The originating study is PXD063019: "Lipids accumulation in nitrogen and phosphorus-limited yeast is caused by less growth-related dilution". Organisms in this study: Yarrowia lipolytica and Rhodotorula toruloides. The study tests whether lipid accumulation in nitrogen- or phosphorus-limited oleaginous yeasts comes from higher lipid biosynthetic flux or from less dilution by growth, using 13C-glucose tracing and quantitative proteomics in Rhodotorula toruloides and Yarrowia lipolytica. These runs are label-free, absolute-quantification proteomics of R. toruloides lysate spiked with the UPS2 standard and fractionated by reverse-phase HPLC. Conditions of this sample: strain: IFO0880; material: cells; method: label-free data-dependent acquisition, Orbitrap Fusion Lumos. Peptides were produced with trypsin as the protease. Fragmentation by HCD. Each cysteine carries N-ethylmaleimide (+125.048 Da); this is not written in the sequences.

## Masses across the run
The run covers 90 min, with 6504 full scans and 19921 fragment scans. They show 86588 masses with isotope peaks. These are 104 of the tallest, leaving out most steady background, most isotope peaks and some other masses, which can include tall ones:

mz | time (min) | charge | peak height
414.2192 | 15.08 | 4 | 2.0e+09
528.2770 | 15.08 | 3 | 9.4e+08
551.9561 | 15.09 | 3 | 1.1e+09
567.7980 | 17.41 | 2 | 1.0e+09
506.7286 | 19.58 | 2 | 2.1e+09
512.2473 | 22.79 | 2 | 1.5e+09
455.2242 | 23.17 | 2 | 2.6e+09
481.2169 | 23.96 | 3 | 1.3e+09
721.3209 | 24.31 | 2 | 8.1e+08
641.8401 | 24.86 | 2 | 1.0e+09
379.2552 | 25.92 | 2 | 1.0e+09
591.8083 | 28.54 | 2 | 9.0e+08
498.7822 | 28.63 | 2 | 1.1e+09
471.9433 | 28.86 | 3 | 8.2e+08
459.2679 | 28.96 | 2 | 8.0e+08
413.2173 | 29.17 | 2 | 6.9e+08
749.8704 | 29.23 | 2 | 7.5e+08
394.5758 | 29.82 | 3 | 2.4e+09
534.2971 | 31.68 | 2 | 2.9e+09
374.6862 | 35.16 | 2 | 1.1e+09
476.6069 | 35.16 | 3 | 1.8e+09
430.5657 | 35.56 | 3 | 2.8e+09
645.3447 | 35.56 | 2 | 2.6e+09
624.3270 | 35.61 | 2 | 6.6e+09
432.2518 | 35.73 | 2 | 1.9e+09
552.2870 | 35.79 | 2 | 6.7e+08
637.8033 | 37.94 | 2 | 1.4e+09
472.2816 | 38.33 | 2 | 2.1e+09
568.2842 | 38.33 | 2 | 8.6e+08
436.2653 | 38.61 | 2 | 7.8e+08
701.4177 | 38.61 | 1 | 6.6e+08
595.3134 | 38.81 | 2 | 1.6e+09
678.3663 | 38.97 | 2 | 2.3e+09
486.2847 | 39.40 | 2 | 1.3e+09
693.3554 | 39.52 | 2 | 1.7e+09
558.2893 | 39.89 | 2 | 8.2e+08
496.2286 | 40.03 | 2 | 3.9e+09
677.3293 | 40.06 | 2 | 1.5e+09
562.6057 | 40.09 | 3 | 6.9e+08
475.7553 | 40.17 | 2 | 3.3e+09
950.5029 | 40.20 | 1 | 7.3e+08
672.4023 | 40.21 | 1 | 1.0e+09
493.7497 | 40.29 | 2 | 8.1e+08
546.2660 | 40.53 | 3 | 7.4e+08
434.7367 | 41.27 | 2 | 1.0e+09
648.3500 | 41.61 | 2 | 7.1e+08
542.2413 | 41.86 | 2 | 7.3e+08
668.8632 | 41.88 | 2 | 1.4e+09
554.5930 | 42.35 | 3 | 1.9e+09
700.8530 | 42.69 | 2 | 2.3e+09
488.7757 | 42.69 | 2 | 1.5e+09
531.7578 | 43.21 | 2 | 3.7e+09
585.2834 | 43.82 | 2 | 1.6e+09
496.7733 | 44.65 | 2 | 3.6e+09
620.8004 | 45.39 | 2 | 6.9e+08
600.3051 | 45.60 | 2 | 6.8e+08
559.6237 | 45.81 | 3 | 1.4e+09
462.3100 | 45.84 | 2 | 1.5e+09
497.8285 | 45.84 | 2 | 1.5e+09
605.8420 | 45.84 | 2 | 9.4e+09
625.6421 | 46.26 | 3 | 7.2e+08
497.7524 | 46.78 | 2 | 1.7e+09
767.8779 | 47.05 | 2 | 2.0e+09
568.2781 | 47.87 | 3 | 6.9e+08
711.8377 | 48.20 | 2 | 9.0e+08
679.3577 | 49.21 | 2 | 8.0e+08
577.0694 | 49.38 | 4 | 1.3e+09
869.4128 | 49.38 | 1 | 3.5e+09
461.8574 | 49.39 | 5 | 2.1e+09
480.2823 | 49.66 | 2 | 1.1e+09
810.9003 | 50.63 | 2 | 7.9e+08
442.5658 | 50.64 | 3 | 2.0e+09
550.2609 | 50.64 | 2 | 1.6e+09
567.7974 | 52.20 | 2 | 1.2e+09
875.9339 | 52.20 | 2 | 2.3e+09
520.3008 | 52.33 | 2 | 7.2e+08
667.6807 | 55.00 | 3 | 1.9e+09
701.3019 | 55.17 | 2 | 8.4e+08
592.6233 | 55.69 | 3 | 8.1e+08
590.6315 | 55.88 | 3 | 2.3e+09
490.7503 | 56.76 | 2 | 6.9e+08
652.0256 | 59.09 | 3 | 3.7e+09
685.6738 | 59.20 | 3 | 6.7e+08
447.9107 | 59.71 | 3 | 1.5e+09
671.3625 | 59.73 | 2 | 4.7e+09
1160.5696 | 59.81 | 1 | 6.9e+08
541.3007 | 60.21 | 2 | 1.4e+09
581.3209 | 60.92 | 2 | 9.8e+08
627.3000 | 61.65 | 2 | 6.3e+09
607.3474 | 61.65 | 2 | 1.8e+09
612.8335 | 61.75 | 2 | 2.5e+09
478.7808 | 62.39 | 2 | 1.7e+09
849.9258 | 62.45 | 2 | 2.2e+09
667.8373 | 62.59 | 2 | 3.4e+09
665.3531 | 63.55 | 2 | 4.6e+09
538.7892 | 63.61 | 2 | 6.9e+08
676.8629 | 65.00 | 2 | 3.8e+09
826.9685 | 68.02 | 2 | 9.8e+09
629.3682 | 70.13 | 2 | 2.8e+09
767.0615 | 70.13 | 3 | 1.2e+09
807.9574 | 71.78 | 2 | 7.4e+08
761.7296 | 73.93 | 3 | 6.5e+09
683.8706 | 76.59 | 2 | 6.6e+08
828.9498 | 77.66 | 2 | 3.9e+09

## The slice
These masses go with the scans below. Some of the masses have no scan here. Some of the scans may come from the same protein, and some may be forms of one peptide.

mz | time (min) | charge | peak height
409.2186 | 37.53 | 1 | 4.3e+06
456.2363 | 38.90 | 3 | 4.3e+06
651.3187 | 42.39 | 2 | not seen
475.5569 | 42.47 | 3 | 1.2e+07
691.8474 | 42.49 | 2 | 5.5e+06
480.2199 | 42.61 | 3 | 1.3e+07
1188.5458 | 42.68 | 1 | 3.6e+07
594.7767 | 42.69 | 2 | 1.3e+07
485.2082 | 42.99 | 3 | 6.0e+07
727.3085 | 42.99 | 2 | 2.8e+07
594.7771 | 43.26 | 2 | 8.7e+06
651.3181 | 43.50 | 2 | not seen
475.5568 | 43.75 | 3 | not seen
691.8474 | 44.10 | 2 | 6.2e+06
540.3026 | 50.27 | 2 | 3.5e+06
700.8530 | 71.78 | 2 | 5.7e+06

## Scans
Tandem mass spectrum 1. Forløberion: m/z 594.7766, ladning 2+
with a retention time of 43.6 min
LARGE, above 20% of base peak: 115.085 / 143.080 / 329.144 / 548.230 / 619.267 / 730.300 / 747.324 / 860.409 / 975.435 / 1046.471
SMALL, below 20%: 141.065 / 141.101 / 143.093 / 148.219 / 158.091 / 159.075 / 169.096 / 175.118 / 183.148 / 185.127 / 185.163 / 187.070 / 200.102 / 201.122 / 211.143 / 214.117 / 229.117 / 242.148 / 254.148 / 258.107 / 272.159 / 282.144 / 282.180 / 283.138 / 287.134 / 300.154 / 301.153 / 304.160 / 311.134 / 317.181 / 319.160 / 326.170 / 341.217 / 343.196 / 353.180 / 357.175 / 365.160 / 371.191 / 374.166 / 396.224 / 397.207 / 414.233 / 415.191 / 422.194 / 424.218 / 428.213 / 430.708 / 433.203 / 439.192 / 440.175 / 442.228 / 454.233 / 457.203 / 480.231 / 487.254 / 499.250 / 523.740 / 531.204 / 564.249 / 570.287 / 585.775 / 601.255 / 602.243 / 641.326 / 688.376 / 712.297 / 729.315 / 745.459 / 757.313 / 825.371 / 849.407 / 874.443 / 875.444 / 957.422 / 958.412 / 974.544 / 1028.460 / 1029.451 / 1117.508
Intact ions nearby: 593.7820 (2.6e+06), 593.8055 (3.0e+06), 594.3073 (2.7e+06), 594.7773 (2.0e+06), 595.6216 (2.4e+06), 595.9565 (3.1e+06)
Marked peaks: a2 (115.09); b2 (143.08); y1-NH3 (158.09); int AD-CO (159.08); y1 (175.12); int AD (187.07); int QA (200.10); int DI-CO (201.12); b3 (214.12); int DI (229.12); int IQ (242.15); int AAD (258.11); y2-NH3 (287.13); int ADI (300.15); y2 (304.16); b4-H2O (311.13); b4 (329.14); int DIQ (357.18); y6-H2O 2+ (365.16); int AADI (371.19); y6 2+ (374.17); a5 (414.23); y3-H2O (415.19); y7-NH3 2+ (422.19); b5-H2O (424.22); int ADIQ (428.21); y7 2+ (430.71); y3 (433.20); b5 (442.23); y9 2+ (523.74); y4-NH3 (531.20); y4 (548.23); b6 (570.29); prec-H2O 2+ (585.78); y5-H2O (601.26); y5-NH3 (602.24); y5 (619.27); b7 (641.33); y6-H2O (729.32); y6-NH3 (730.30); y6 (747.32); y7 (860.41); y8-H2O (957.42); y8-NH3 (958.41); y8 (975.44); y9-H2O (1028.46); y9-NH3 (1029.45); y9 (1046.47); y10 (1117.51)
Rank 1: AAADIQADEER
Match confidence: firm

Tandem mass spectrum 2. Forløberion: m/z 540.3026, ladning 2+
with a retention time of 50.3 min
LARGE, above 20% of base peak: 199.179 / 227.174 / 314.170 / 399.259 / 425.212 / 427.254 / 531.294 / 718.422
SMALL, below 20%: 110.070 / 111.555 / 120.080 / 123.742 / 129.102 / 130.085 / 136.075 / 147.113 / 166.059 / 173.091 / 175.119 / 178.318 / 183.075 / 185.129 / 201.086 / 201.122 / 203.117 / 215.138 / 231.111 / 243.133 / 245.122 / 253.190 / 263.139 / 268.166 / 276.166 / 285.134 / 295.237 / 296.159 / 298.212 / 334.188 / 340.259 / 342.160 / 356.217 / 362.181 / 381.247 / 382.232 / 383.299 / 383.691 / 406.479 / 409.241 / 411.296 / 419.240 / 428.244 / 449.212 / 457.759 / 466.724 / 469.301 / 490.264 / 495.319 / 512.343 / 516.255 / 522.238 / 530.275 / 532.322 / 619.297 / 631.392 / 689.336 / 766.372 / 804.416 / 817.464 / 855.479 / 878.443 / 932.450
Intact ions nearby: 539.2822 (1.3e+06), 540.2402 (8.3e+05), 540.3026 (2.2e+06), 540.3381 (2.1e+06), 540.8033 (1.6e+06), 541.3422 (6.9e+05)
Marked peaks: nothing assigned
Rank 1: unknown

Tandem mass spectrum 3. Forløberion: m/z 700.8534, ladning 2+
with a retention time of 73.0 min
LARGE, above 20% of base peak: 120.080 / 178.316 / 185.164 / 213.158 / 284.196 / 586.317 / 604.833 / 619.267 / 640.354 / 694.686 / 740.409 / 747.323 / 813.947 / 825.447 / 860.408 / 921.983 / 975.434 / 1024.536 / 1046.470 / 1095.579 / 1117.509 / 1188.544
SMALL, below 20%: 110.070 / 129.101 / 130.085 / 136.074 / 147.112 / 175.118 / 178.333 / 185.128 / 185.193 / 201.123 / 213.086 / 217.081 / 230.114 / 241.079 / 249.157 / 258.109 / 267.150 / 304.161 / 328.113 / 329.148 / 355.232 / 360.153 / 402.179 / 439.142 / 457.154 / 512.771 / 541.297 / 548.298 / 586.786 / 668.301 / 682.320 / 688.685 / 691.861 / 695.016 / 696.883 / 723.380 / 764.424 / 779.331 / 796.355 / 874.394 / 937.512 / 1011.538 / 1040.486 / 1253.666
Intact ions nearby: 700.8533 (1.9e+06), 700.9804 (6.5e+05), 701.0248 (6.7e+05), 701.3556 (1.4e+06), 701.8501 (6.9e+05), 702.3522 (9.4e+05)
Against scan 1, the neutral mass is about 212.15 Da heavier. The peaks in common include scan 1's y1, y2, y5, y6, y7, y8, y9 and y10. Moved by the same mass: scan 1's b2 to 355.23 (b4 here), b4 to 541.30 (b6 here).
Marked peaks: y1 (175.12); int LA (185.13); a2 (185.16); b2 (213.16); int AAD (258.11); b3 (284.20); y2 (304.16); b4 (355.23); b6 (541.30); y5 (619.27); y6 (747.32); b8-H2O (764.42); y7 (860.41); y8 (975.43); y9 (1046.47); y10 (1117.51); y11 (1188.54)
Rank 1: VLAAADIQADEER
Match confidence: firm

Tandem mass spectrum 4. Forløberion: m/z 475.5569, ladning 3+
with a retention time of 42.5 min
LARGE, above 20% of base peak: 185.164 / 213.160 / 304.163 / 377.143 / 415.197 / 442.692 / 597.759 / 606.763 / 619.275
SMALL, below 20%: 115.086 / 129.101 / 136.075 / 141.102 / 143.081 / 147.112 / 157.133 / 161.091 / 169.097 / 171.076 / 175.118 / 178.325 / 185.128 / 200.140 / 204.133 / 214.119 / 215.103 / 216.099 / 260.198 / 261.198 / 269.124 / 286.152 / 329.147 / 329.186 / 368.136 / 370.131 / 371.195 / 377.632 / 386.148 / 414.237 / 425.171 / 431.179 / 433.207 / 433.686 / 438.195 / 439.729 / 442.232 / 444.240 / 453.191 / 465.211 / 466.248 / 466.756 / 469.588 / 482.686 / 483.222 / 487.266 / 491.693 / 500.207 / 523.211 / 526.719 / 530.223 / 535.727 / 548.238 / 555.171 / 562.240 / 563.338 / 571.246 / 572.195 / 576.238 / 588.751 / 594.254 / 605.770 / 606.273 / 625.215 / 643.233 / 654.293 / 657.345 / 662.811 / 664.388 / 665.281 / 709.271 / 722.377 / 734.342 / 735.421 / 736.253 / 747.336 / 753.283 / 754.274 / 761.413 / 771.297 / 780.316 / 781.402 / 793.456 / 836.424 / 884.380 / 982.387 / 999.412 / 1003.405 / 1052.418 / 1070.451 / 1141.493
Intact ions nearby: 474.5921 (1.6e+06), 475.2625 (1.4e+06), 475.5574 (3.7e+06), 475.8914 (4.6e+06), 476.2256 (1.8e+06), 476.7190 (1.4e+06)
Compared with scan 3, the neutral mass is about 23.96 Da heavier. The peaks in common include scan 3's b2, y1 and y2. Moved by the same mass: that scan's y5 to 643.23, y6 to 771.30, y7 to 884.38, y8 to 999.41, y9 to 1070.45.
Marked peaks: y1 (175.12); a2 (185.16); b2 (213.16); int AAA (214.12); y2-H2O (286.15); y2 (304.16); int AAAD (329.15); int AADI (371.20); y6-H2O 2+ (377.14); y6-NH3 2+ (377.63); y6 2+ (386.15); y3-H2O (415.20); y3 (433.21); y7-H2O 2+ (433.69); y7 2+ (442.69); y8-NH3 2+ (491.69); y8 2+ (500.21); y9-H2O 2+ (526.72); y9 2+ (535.73); y4-NH3 (555.17); y10-H2O 2+ (562.24); y10 2+ (571.25); y4 (572.20); y11-H2O 2+ (597.76); y11 2+ (606.76); y5-H2O (625.22); y5 (643.23); y12-H2O 2+ (654.29); y6-H2O (753.28); y6-NH3 (754.27); y6 (771.30); y7 (884.38); y8-NH3 (982.39); y8 (999.41); y9-H2O (1052.42); y9 (1070.45); y10 (1141.49)
Rank 1: VLAAADIQADEER and an aluminium ion in place of three protons (+23.958 Da), position not fixed by the fragments
Match confidence: good

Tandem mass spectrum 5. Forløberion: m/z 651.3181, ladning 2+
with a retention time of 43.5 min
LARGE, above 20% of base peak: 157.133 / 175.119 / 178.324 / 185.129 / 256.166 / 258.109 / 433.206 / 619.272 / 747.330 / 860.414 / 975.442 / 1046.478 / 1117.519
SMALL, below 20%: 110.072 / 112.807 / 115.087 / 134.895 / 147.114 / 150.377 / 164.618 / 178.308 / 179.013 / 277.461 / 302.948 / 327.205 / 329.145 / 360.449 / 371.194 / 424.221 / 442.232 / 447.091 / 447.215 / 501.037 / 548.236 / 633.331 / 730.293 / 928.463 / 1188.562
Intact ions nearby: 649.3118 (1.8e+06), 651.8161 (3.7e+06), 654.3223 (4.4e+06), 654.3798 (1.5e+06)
Against scan 3, the neutral mass is about 99.07 Da lighter. Recurring here: that scan's y1, y5, y6, y7, y8, y9, y10 and y11. Moved by the same mass: scan 3's b3 to 185.13 (b2 here), b4 to 256.17 (b3 here), b6 to 442.23 (b5 here).
Marked peaks: a2 (157.13); y1 (175.12); b2 (185.13); b3 (256.17); int AAD (258.11); b4 (327.21); int AAAD (329.15); int AADI (371.19); b5-H2O (424.22); y3 (433.21); b5 (442.23); y4 (548.24); y5 (619.27); y6 (747.33); y7 (860.41); y8 (975.44); y9 (1046.48); y10 (1117.52); y11 (1188.56)
Rank 1: LAAADIQADEER
Match confidence: firm

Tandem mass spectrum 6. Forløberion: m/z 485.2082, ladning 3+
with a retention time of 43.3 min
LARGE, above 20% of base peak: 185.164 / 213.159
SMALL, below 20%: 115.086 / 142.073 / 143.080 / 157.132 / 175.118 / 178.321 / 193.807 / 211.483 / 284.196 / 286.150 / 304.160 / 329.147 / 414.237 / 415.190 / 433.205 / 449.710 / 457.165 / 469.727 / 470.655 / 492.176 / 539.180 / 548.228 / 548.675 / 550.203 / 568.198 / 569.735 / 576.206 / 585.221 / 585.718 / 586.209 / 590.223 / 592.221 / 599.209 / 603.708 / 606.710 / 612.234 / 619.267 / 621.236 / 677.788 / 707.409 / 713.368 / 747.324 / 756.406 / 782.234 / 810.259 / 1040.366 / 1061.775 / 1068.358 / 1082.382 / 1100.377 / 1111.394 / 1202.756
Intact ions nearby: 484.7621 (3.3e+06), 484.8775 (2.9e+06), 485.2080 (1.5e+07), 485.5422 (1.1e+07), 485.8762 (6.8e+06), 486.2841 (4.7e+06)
Against scan 3, the neutral mass is about 52.91 Da heavier. The peaks in common include scan 3's b2, b3, y1, y2, y5 and y6.
Marked peaks: int AA-CO (115.09); int AA (143.08); y1 (175.12); a2 (185.16); b2 (213.16); b3 (284.20); y2-H2O (286.15); y2 (304.16); y3-H2O (415.19); y3 (433.21); y4 (548.23); y9 2+ (550.20); b6-H2O (576.21); y10 2+ (585.72); y11-H2O 2+ (612.23); y5 (619.27); y11 2+ (621.24); y12 2+ (677.79); y6 (747.32)
Rank 1: VLAAADIQADEER + an iron(III) ion in place of three protons (+52.911 Da) (site open)
Match confidence: good

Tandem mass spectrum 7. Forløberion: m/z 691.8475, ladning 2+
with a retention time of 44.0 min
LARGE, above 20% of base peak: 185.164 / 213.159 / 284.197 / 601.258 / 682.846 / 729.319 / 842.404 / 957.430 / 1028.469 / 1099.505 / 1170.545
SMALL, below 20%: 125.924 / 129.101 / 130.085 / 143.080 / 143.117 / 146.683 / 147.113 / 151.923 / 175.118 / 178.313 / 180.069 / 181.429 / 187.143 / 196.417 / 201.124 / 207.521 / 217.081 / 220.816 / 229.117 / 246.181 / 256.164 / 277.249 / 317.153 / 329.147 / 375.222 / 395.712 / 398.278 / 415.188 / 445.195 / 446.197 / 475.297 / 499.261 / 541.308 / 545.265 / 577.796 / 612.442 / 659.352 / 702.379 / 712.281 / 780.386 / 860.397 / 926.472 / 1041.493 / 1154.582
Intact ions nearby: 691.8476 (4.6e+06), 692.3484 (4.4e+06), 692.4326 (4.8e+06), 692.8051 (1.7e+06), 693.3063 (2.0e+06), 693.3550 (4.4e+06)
Marked peaks: int AA (143.08); y1 (175.12); a2 (185.16); int DI-CO (201.12); b2 (213.16); int DI (229.12); int LAA (256.16); b3 (284.20); int AAAD (329.15); y3 (415.19); b6 (541.31); y5 (601.26); prec-H2O 2+ (682.85); y6 (729.32); y7 (842.40); y8 (957.43); y9 (1028.47); y10 (1099.51); y11 (1170.55)
Rank 1: VLAAADIQADE(-18.01)ER
Match confidence: speculative
Lower-ranked matches: VLAAADIQADEE(-18.01)R, speculative; VLAAADIQAD(-18.01)EER, speculative
These differ only in where the modification sits.

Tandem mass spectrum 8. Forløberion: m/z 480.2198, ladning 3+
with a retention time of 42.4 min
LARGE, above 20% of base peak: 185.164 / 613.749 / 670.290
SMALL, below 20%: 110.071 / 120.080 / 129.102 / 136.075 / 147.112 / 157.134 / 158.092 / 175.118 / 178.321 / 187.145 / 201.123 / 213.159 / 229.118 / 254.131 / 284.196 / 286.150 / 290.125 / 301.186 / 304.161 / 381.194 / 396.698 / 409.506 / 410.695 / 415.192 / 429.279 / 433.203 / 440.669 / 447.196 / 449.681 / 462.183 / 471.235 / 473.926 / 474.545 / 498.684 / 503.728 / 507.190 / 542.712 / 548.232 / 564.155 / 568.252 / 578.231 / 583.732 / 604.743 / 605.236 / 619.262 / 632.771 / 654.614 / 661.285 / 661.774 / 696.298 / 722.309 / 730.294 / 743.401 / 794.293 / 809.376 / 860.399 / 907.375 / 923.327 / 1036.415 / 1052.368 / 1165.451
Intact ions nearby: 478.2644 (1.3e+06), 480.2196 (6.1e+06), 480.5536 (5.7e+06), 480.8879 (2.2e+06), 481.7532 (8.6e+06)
Compared with scan 3, this peptide measures about 37.95 Da heavier. The peaks in common include that scan's b2, b3, y1, y2 and y5.
Marked peaks: y1-NH3 (158.09); y1 (175.12); a2 (185.16); b2 (213.16); b3 (284.20); y2-H2O (286.15); y2 (304.16); y3-H2O (415.19); y3 (433.20); y12 3+ (447.20); prec-NH3 3+ (474.55); y8-NH3 2+ (498.68); y8 2+ (507.19); y9 2+ (542.71); y4 (548.23); y10 2+ (578.23); y11-H2O 2+ (604.74); y11-NH3 2+ (605.24); y11 2+ (613.75); y5 (619.26); y12-H2O 2+ (661.29); y12-NH3 2+ (661.77); y12 2+ (670.29); y6-NH3 (730.29)
Rank 1: VLAAADIQADEER with a calcium ion in place of two protons (+37.947 Da) (unlocalised)
Match confidence: good

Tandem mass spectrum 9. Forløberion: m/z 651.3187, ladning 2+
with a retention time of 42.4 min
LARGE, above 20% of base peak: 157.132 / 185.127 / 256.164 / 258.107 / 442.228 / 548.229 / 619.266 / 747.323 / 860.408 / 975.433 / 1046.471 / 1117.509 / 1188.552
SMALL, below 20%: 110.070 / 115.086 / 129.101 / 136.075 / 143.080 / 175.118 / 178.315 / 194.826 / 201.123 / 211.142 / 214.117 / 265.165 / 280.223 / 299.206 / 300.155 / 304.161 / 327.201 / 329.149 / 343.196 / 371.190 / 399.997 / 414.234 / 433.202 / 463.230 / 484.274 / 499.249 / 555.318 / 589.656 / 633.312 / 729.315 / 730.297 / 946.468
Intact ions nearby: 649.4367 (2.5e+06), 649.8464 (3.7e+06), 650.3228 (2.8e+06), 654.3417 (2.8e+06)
Same precursor as scan 5. The peaks in common include scan 5's y4, y5, y6, y7, y8, y9, y10 and y11.
Marked peaks: int AA-CO (115.09); int AA (143.08); a2 (157.13); y1 (175.12); b2 (185.13); int AAA (214.12); b3 (256.16); int AAD (258.11); a4 (299.21); int ADI (300.16); y2 (304.16); b4 (327.20); int AADI (371.19); a5 (414.23); y3 (433.20); b5 (442.23); y4 (548.23); y5 (619.27); y6-H2O (729.32); y6-NH3 (730.30); y6 (747.32); y7 (860.41); y8 (975.43); y9 (1046.47); y10 (1117.51); y11 (1188.55)
Rank 1: LAAADIQADEER
Match confidence: firm

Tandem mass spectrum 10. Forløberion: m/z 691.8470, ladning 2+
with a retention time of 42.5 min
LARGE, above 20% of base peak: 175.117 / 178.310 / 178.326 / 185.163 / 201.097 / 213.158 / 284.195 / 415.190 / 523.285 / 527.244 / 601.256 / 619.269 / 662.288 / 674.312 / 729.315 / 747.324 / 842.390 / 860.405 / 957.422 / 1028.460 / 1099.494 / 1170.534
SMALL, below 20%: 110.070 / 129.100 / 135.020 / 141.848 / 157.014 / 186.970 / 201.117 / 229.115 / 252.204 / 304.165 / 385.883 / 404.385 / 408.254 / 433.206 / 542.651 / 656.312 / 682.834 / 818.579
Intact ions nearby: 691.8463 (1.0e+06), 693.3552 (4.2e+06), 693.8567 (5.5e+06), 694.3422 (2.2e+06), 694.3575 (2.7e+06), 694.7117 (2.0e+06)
Against scan 3, the neutral mass is about 18.01 Da lighter. The peaks in common include scan 3's b2, b3, y1, y5, y6 and y7. Moved by the same mass: that scan's b6 to 523.29, y8 to 957.42, y9 to 1028.46, y10 to 1099.49, y11 to 1170.53.
Marked peaks: y1 (175.12); a2 (185.16); b2 (213.16); b3 (284.20); b5-H2O (408.25); y3-H2O (415.19); y3 (433.21); b6 (523.29); y5-H2O (601.26); y5 (619.27); prec-H2O 2+ (682.83); y6-H2O (729.32); y6 (747.32); y7-H2O (842.39); y7 (860.41); y8 (957.42); y9 (1028.46); y10 (1099.49); y11 (1170.53)
Rank 1: VLAAAD(-18.01)IQADEER
Match confidence: fair
Lower-ranked matches: VLAAADIQAD(-18.01)EER, speculative
These differ only in where the modification sits.

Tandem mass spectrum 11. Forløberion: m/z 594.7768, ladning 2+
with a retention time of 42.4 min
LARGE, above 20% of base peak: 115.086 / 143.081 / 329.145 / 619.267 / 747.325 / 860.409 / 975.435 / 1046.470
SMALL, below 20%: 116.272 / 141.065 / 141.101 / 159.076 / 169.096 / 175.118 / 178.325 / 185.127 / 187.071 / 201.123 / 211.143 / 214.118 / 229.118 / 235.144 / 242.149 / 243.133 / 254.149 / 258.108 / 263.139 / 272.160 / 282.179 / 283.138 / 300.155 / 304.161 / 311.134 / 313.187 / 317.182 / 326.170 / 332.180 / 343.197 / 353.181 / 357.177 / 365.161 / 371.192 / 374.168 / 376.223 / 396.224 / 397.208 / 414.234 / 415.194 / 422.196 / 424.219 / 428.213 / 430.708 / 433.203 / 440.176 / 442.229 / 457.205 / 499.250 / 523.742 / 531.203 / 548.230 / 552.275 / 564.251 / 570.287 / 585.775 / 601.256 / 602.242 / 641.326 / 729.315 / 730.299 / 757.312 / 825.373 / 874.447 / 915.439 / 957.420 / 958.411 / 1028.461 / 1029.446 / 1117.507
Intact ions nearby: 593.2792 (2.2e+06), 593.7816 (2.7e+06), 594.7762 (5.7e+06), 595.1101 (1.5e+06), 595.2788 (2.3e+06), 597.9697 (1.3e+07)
Same precursor as scan 1. The peaks in common include that scan's y6, y6 2+, y7, y7 2+, y8, y9, y9 2+ and y10.
Marked peaks: a2 (115.09); b2 (143.08); int AD-CO (159.08); y1 (175.12); int AD (187.07); int DI-CO (201.12); b3 (214.12); int DI (229.12); int IQ (242.15); int AAD (258.11); int ADI (300.16); y2 (304.16); b4-H2O (311.13); int IQA (313.19); b4 (329.15); int DIQ (357.18); y6-H2O 2+ (365.16); int AADI (371.19); y6 2+ (374.17); a5 (414.23); y3-H2O (415.19); y7-NH3 2+ (422.20); b5-H2O (424.22); int ADIQ (428.21); y7 2+ (430.71); y3 (433.20); b5 (442.23); y9 2+ (523.74); y4-NH3 (531.20); y4 (548.23); b6-H2O (552.28); b6 (570.29); prec-H2O 2+ (585.78); y5-H2O (601.26); y5-NH3 (602.24); y5 (619.27); b7 (641.33); y6-H2O (729.32); y6-NH3 (730.30); y6 (747.33); y7 (860.41); y8-H2O (957.42); y8-NH3 (958.41); y8 (975.44); y9-H2O (1028.46); y9-NH3 (1029.45); y9 (1046.47); y10 (1117.51)
Rank 1: AAADIQADEER
Match confidence: firm

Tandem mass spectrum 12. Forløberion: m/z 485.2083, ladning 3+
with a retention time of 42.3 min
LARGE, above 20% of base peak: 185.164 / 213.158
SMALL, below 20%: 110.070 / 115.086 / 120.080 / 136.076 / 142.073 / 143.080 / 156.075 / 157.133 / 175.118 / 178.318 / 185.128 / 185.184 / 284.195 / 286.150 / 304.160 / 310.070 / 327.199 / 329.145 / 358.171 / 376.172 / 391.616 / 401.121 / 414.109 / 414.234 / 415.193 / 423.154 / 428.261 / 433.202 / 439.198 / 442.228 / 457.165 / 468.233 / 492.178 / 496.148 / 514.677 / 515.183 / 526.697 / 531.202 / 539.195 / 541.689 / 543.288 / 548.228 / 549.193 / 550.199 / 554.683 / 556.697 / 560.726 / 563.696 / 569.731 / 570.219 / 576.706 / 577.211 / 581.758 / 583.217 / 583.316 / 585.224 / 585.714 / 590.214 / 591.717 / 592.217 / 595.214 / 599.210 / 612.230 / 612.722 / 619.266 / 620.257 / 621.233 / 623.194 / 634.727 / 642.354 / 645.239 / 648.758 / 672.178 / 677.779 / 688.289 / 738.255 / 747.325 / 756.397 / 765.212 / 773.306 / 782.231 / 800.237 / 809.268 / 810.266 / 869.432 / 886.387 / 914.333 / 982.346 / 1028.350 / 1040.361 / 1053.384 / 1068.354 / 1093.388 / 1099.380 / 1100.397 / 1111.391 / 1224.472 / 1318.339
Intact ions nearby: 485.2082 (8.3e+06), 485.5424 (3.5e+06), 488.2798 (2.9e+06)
Same precursor as scan 6. The peaks in common include that scan's y3, y4, y5, y6, y9 2+, y10 2+, y11 2+ and y12 2+.
Marked peaks: int AA-CO (115.09); int AA (143.08); int LA-CO (157.13); y1 (175.12); int LA (185.13); a2 (185.16); b2 (213.16); b3 (284.20); y2-H2O (286.15); y2 (304.16); int LAAA (327.20); y3-H2O (415.19); y3 (433.20); y8 2+ (514.68); y8 2+ 13C (515.18); y4-NH3 (531.20); y9-NH3 2+ (541.69); y4 (548.23); y9 2+ (550.20); y10-H2O 2+ (576.71); y10-NH3 2+ (577.21); y10 2+ (585.71); y11-H2O 2+ (612.23); y11-NH3 2+ (612.72); y5 (619.27); y11 2+ (621.23); y12 2+ (677.78); y6 (747.33); y8 (1028.35); y9 (1099.38)
Rank 1: VLAAADIQADEER plus an iron(III) ion in place of three protons (+52.911 Da), site not determined
Match confidence: good

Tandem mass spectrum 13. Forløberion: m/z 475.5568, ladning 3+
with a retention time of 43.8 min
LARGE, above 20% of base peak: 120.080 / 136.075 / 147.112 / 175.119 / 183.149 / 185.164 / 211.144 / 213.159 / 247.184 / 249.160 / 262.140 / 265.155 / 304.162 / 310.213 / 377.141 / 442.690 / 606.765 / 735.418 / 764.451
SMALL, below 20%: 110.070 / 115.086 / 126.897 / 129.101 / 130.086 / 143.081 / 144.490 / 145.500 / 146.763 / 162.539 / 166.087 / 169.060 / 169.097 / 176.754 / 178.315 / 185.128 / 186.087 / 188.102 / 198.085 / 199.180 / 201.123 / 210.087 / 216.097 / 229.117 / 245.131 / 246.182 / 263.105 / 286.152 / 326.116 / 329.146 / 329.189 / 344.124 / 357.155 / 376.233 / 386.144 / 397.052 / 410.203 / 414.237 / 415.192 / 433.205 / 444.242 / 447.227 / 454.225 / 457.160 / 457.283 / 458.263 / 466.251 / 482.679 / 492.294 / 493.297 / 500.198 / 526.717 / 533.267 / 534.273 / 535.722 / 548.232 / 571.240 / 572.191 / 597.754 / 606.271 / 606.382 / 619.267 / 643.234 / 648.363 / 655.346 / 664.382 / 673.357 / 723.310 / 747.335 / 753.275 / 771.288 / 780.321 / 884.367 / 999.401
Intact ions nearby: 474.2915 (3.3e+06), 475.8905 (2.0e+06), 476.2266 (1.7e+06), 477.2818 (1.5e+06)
Same precursor as scan 4. Recurring here: that scan's y6 2+, y7, y7 2+, y8, y8 2+, y9 2+, y10 2+ and y11 2+.
Marked peaks: y1 (175.12); a2 (185.16); b2 (213.16); y2-H2O (286.15); y2 (304.16); int AAAD (329.15); y6-H2O 2+ (377.14); y6 2+ (386.14); y3-H2O (415.19); y3 (433.21); y7 2+ (442.69); y8 2+ (500.20); y9-H2O 2+ (526.72); y9 2+ (535.72); y10 2+ (571.24); y4 (572.19); y11-H2O 2+ (597.75); y11 2+ (606.77); y5 (643.23); y6-H2O (753.28); y6 (771.29); y7 (884.37); y8 (999.40)
Rank 1: VLAAADIQADEER + an aluminium ion in place of three protons (+23.958 Da) (site open)
Match confidence: good

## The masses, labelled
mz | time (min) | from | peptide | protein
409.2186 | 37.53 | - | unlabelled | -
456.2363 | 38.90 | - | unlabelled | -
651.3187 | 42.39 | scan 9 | LAAADIQADEER | 60s Acidic ribosomal protein-domain containing protein (A0A0K3CKG0)
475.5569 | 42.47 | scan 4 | VLAAADIQADEER, carrying an aluminium ion in place of three protons (+23.958 Da) at an undetermined site | 60s Acidic ribosomal protein-domain containing protein (A0A0K3CKG0)
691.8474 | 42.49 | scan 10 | VLAAAD(-18.01)IQADEER (site uncertain) | 60s Acidic ribosomal protein-domain containing protein (A0A0K3CKG0)
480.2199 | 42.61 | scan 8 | VLAAADIQADEER + a calcium ion in place of two protons (+37.947 Da) (site open) | 60s Acidic ribosomal protein-domain containing protein (A0A0K3CKG0)
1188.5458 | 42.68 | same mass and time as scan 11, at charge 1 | AAADIQADEER | 60s Acidic ribosomal protein-domain containing protein (A0A0K3CKG0)
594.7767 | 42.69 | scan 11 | AAADIQADEER | 60s Acidic ribosomal protein-domain containing protein (A0A0K3CKG0)
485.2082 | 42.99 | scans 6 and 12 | VLAAADIQADEER + an iron(III) ion in place of three protons (+52.911 Da) (site open) | 60s Acidic ribosomal protein-domain containing protein (A0A0K3CKG0)
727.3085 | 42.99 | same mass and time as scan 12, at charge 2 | VLAAADIQADEER plus an iron(III) ion in place of three protons (+52.911 Da), site not determined | 60s Acidic ribosomal protein-domain containing protein (A0A0K3CKG0)
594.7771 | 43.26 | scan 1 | AAADIQADEER | 60s Acidic ribosomal protein-domain containing protein (A0A0K3CKG0)
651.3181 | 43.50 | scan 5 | LAAADIQADEER | 60s Acidic ribosomal protein-domain containing protein (A0A0K3CKG0)
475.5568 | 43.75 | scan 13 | VLAAADIQADEER with an aluminium ion in place of three protons (+23.958 Da); the site is not settled | 60s Acidic ribosomal protein-domain containing protein (A0A0K3CKG0)
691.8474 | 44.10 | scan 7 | VLAAADIQADE(-18.01)ER (site uncertain) | 60s Acidic ribosomal protein-domain containing protein (A0A0K3CKG0)
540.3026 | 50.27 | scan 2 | unlabelled | -
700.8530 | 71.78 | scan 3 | VLAAADIQADEER | 60s Acidic ribosomal protein-domain containing protein (A0A0K3CKG0)

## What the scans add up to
- Scans 1, 3, 4, 5, 6, 7, 8, 9, 10, 11, 12 and 13: 3 peptides of 60s Acidic ribosomal protein-domain containing protein (FGENESH: predicted gene_9.127, A0A0K3CKG0). These scans cover residues 26-38 of its 110 residues.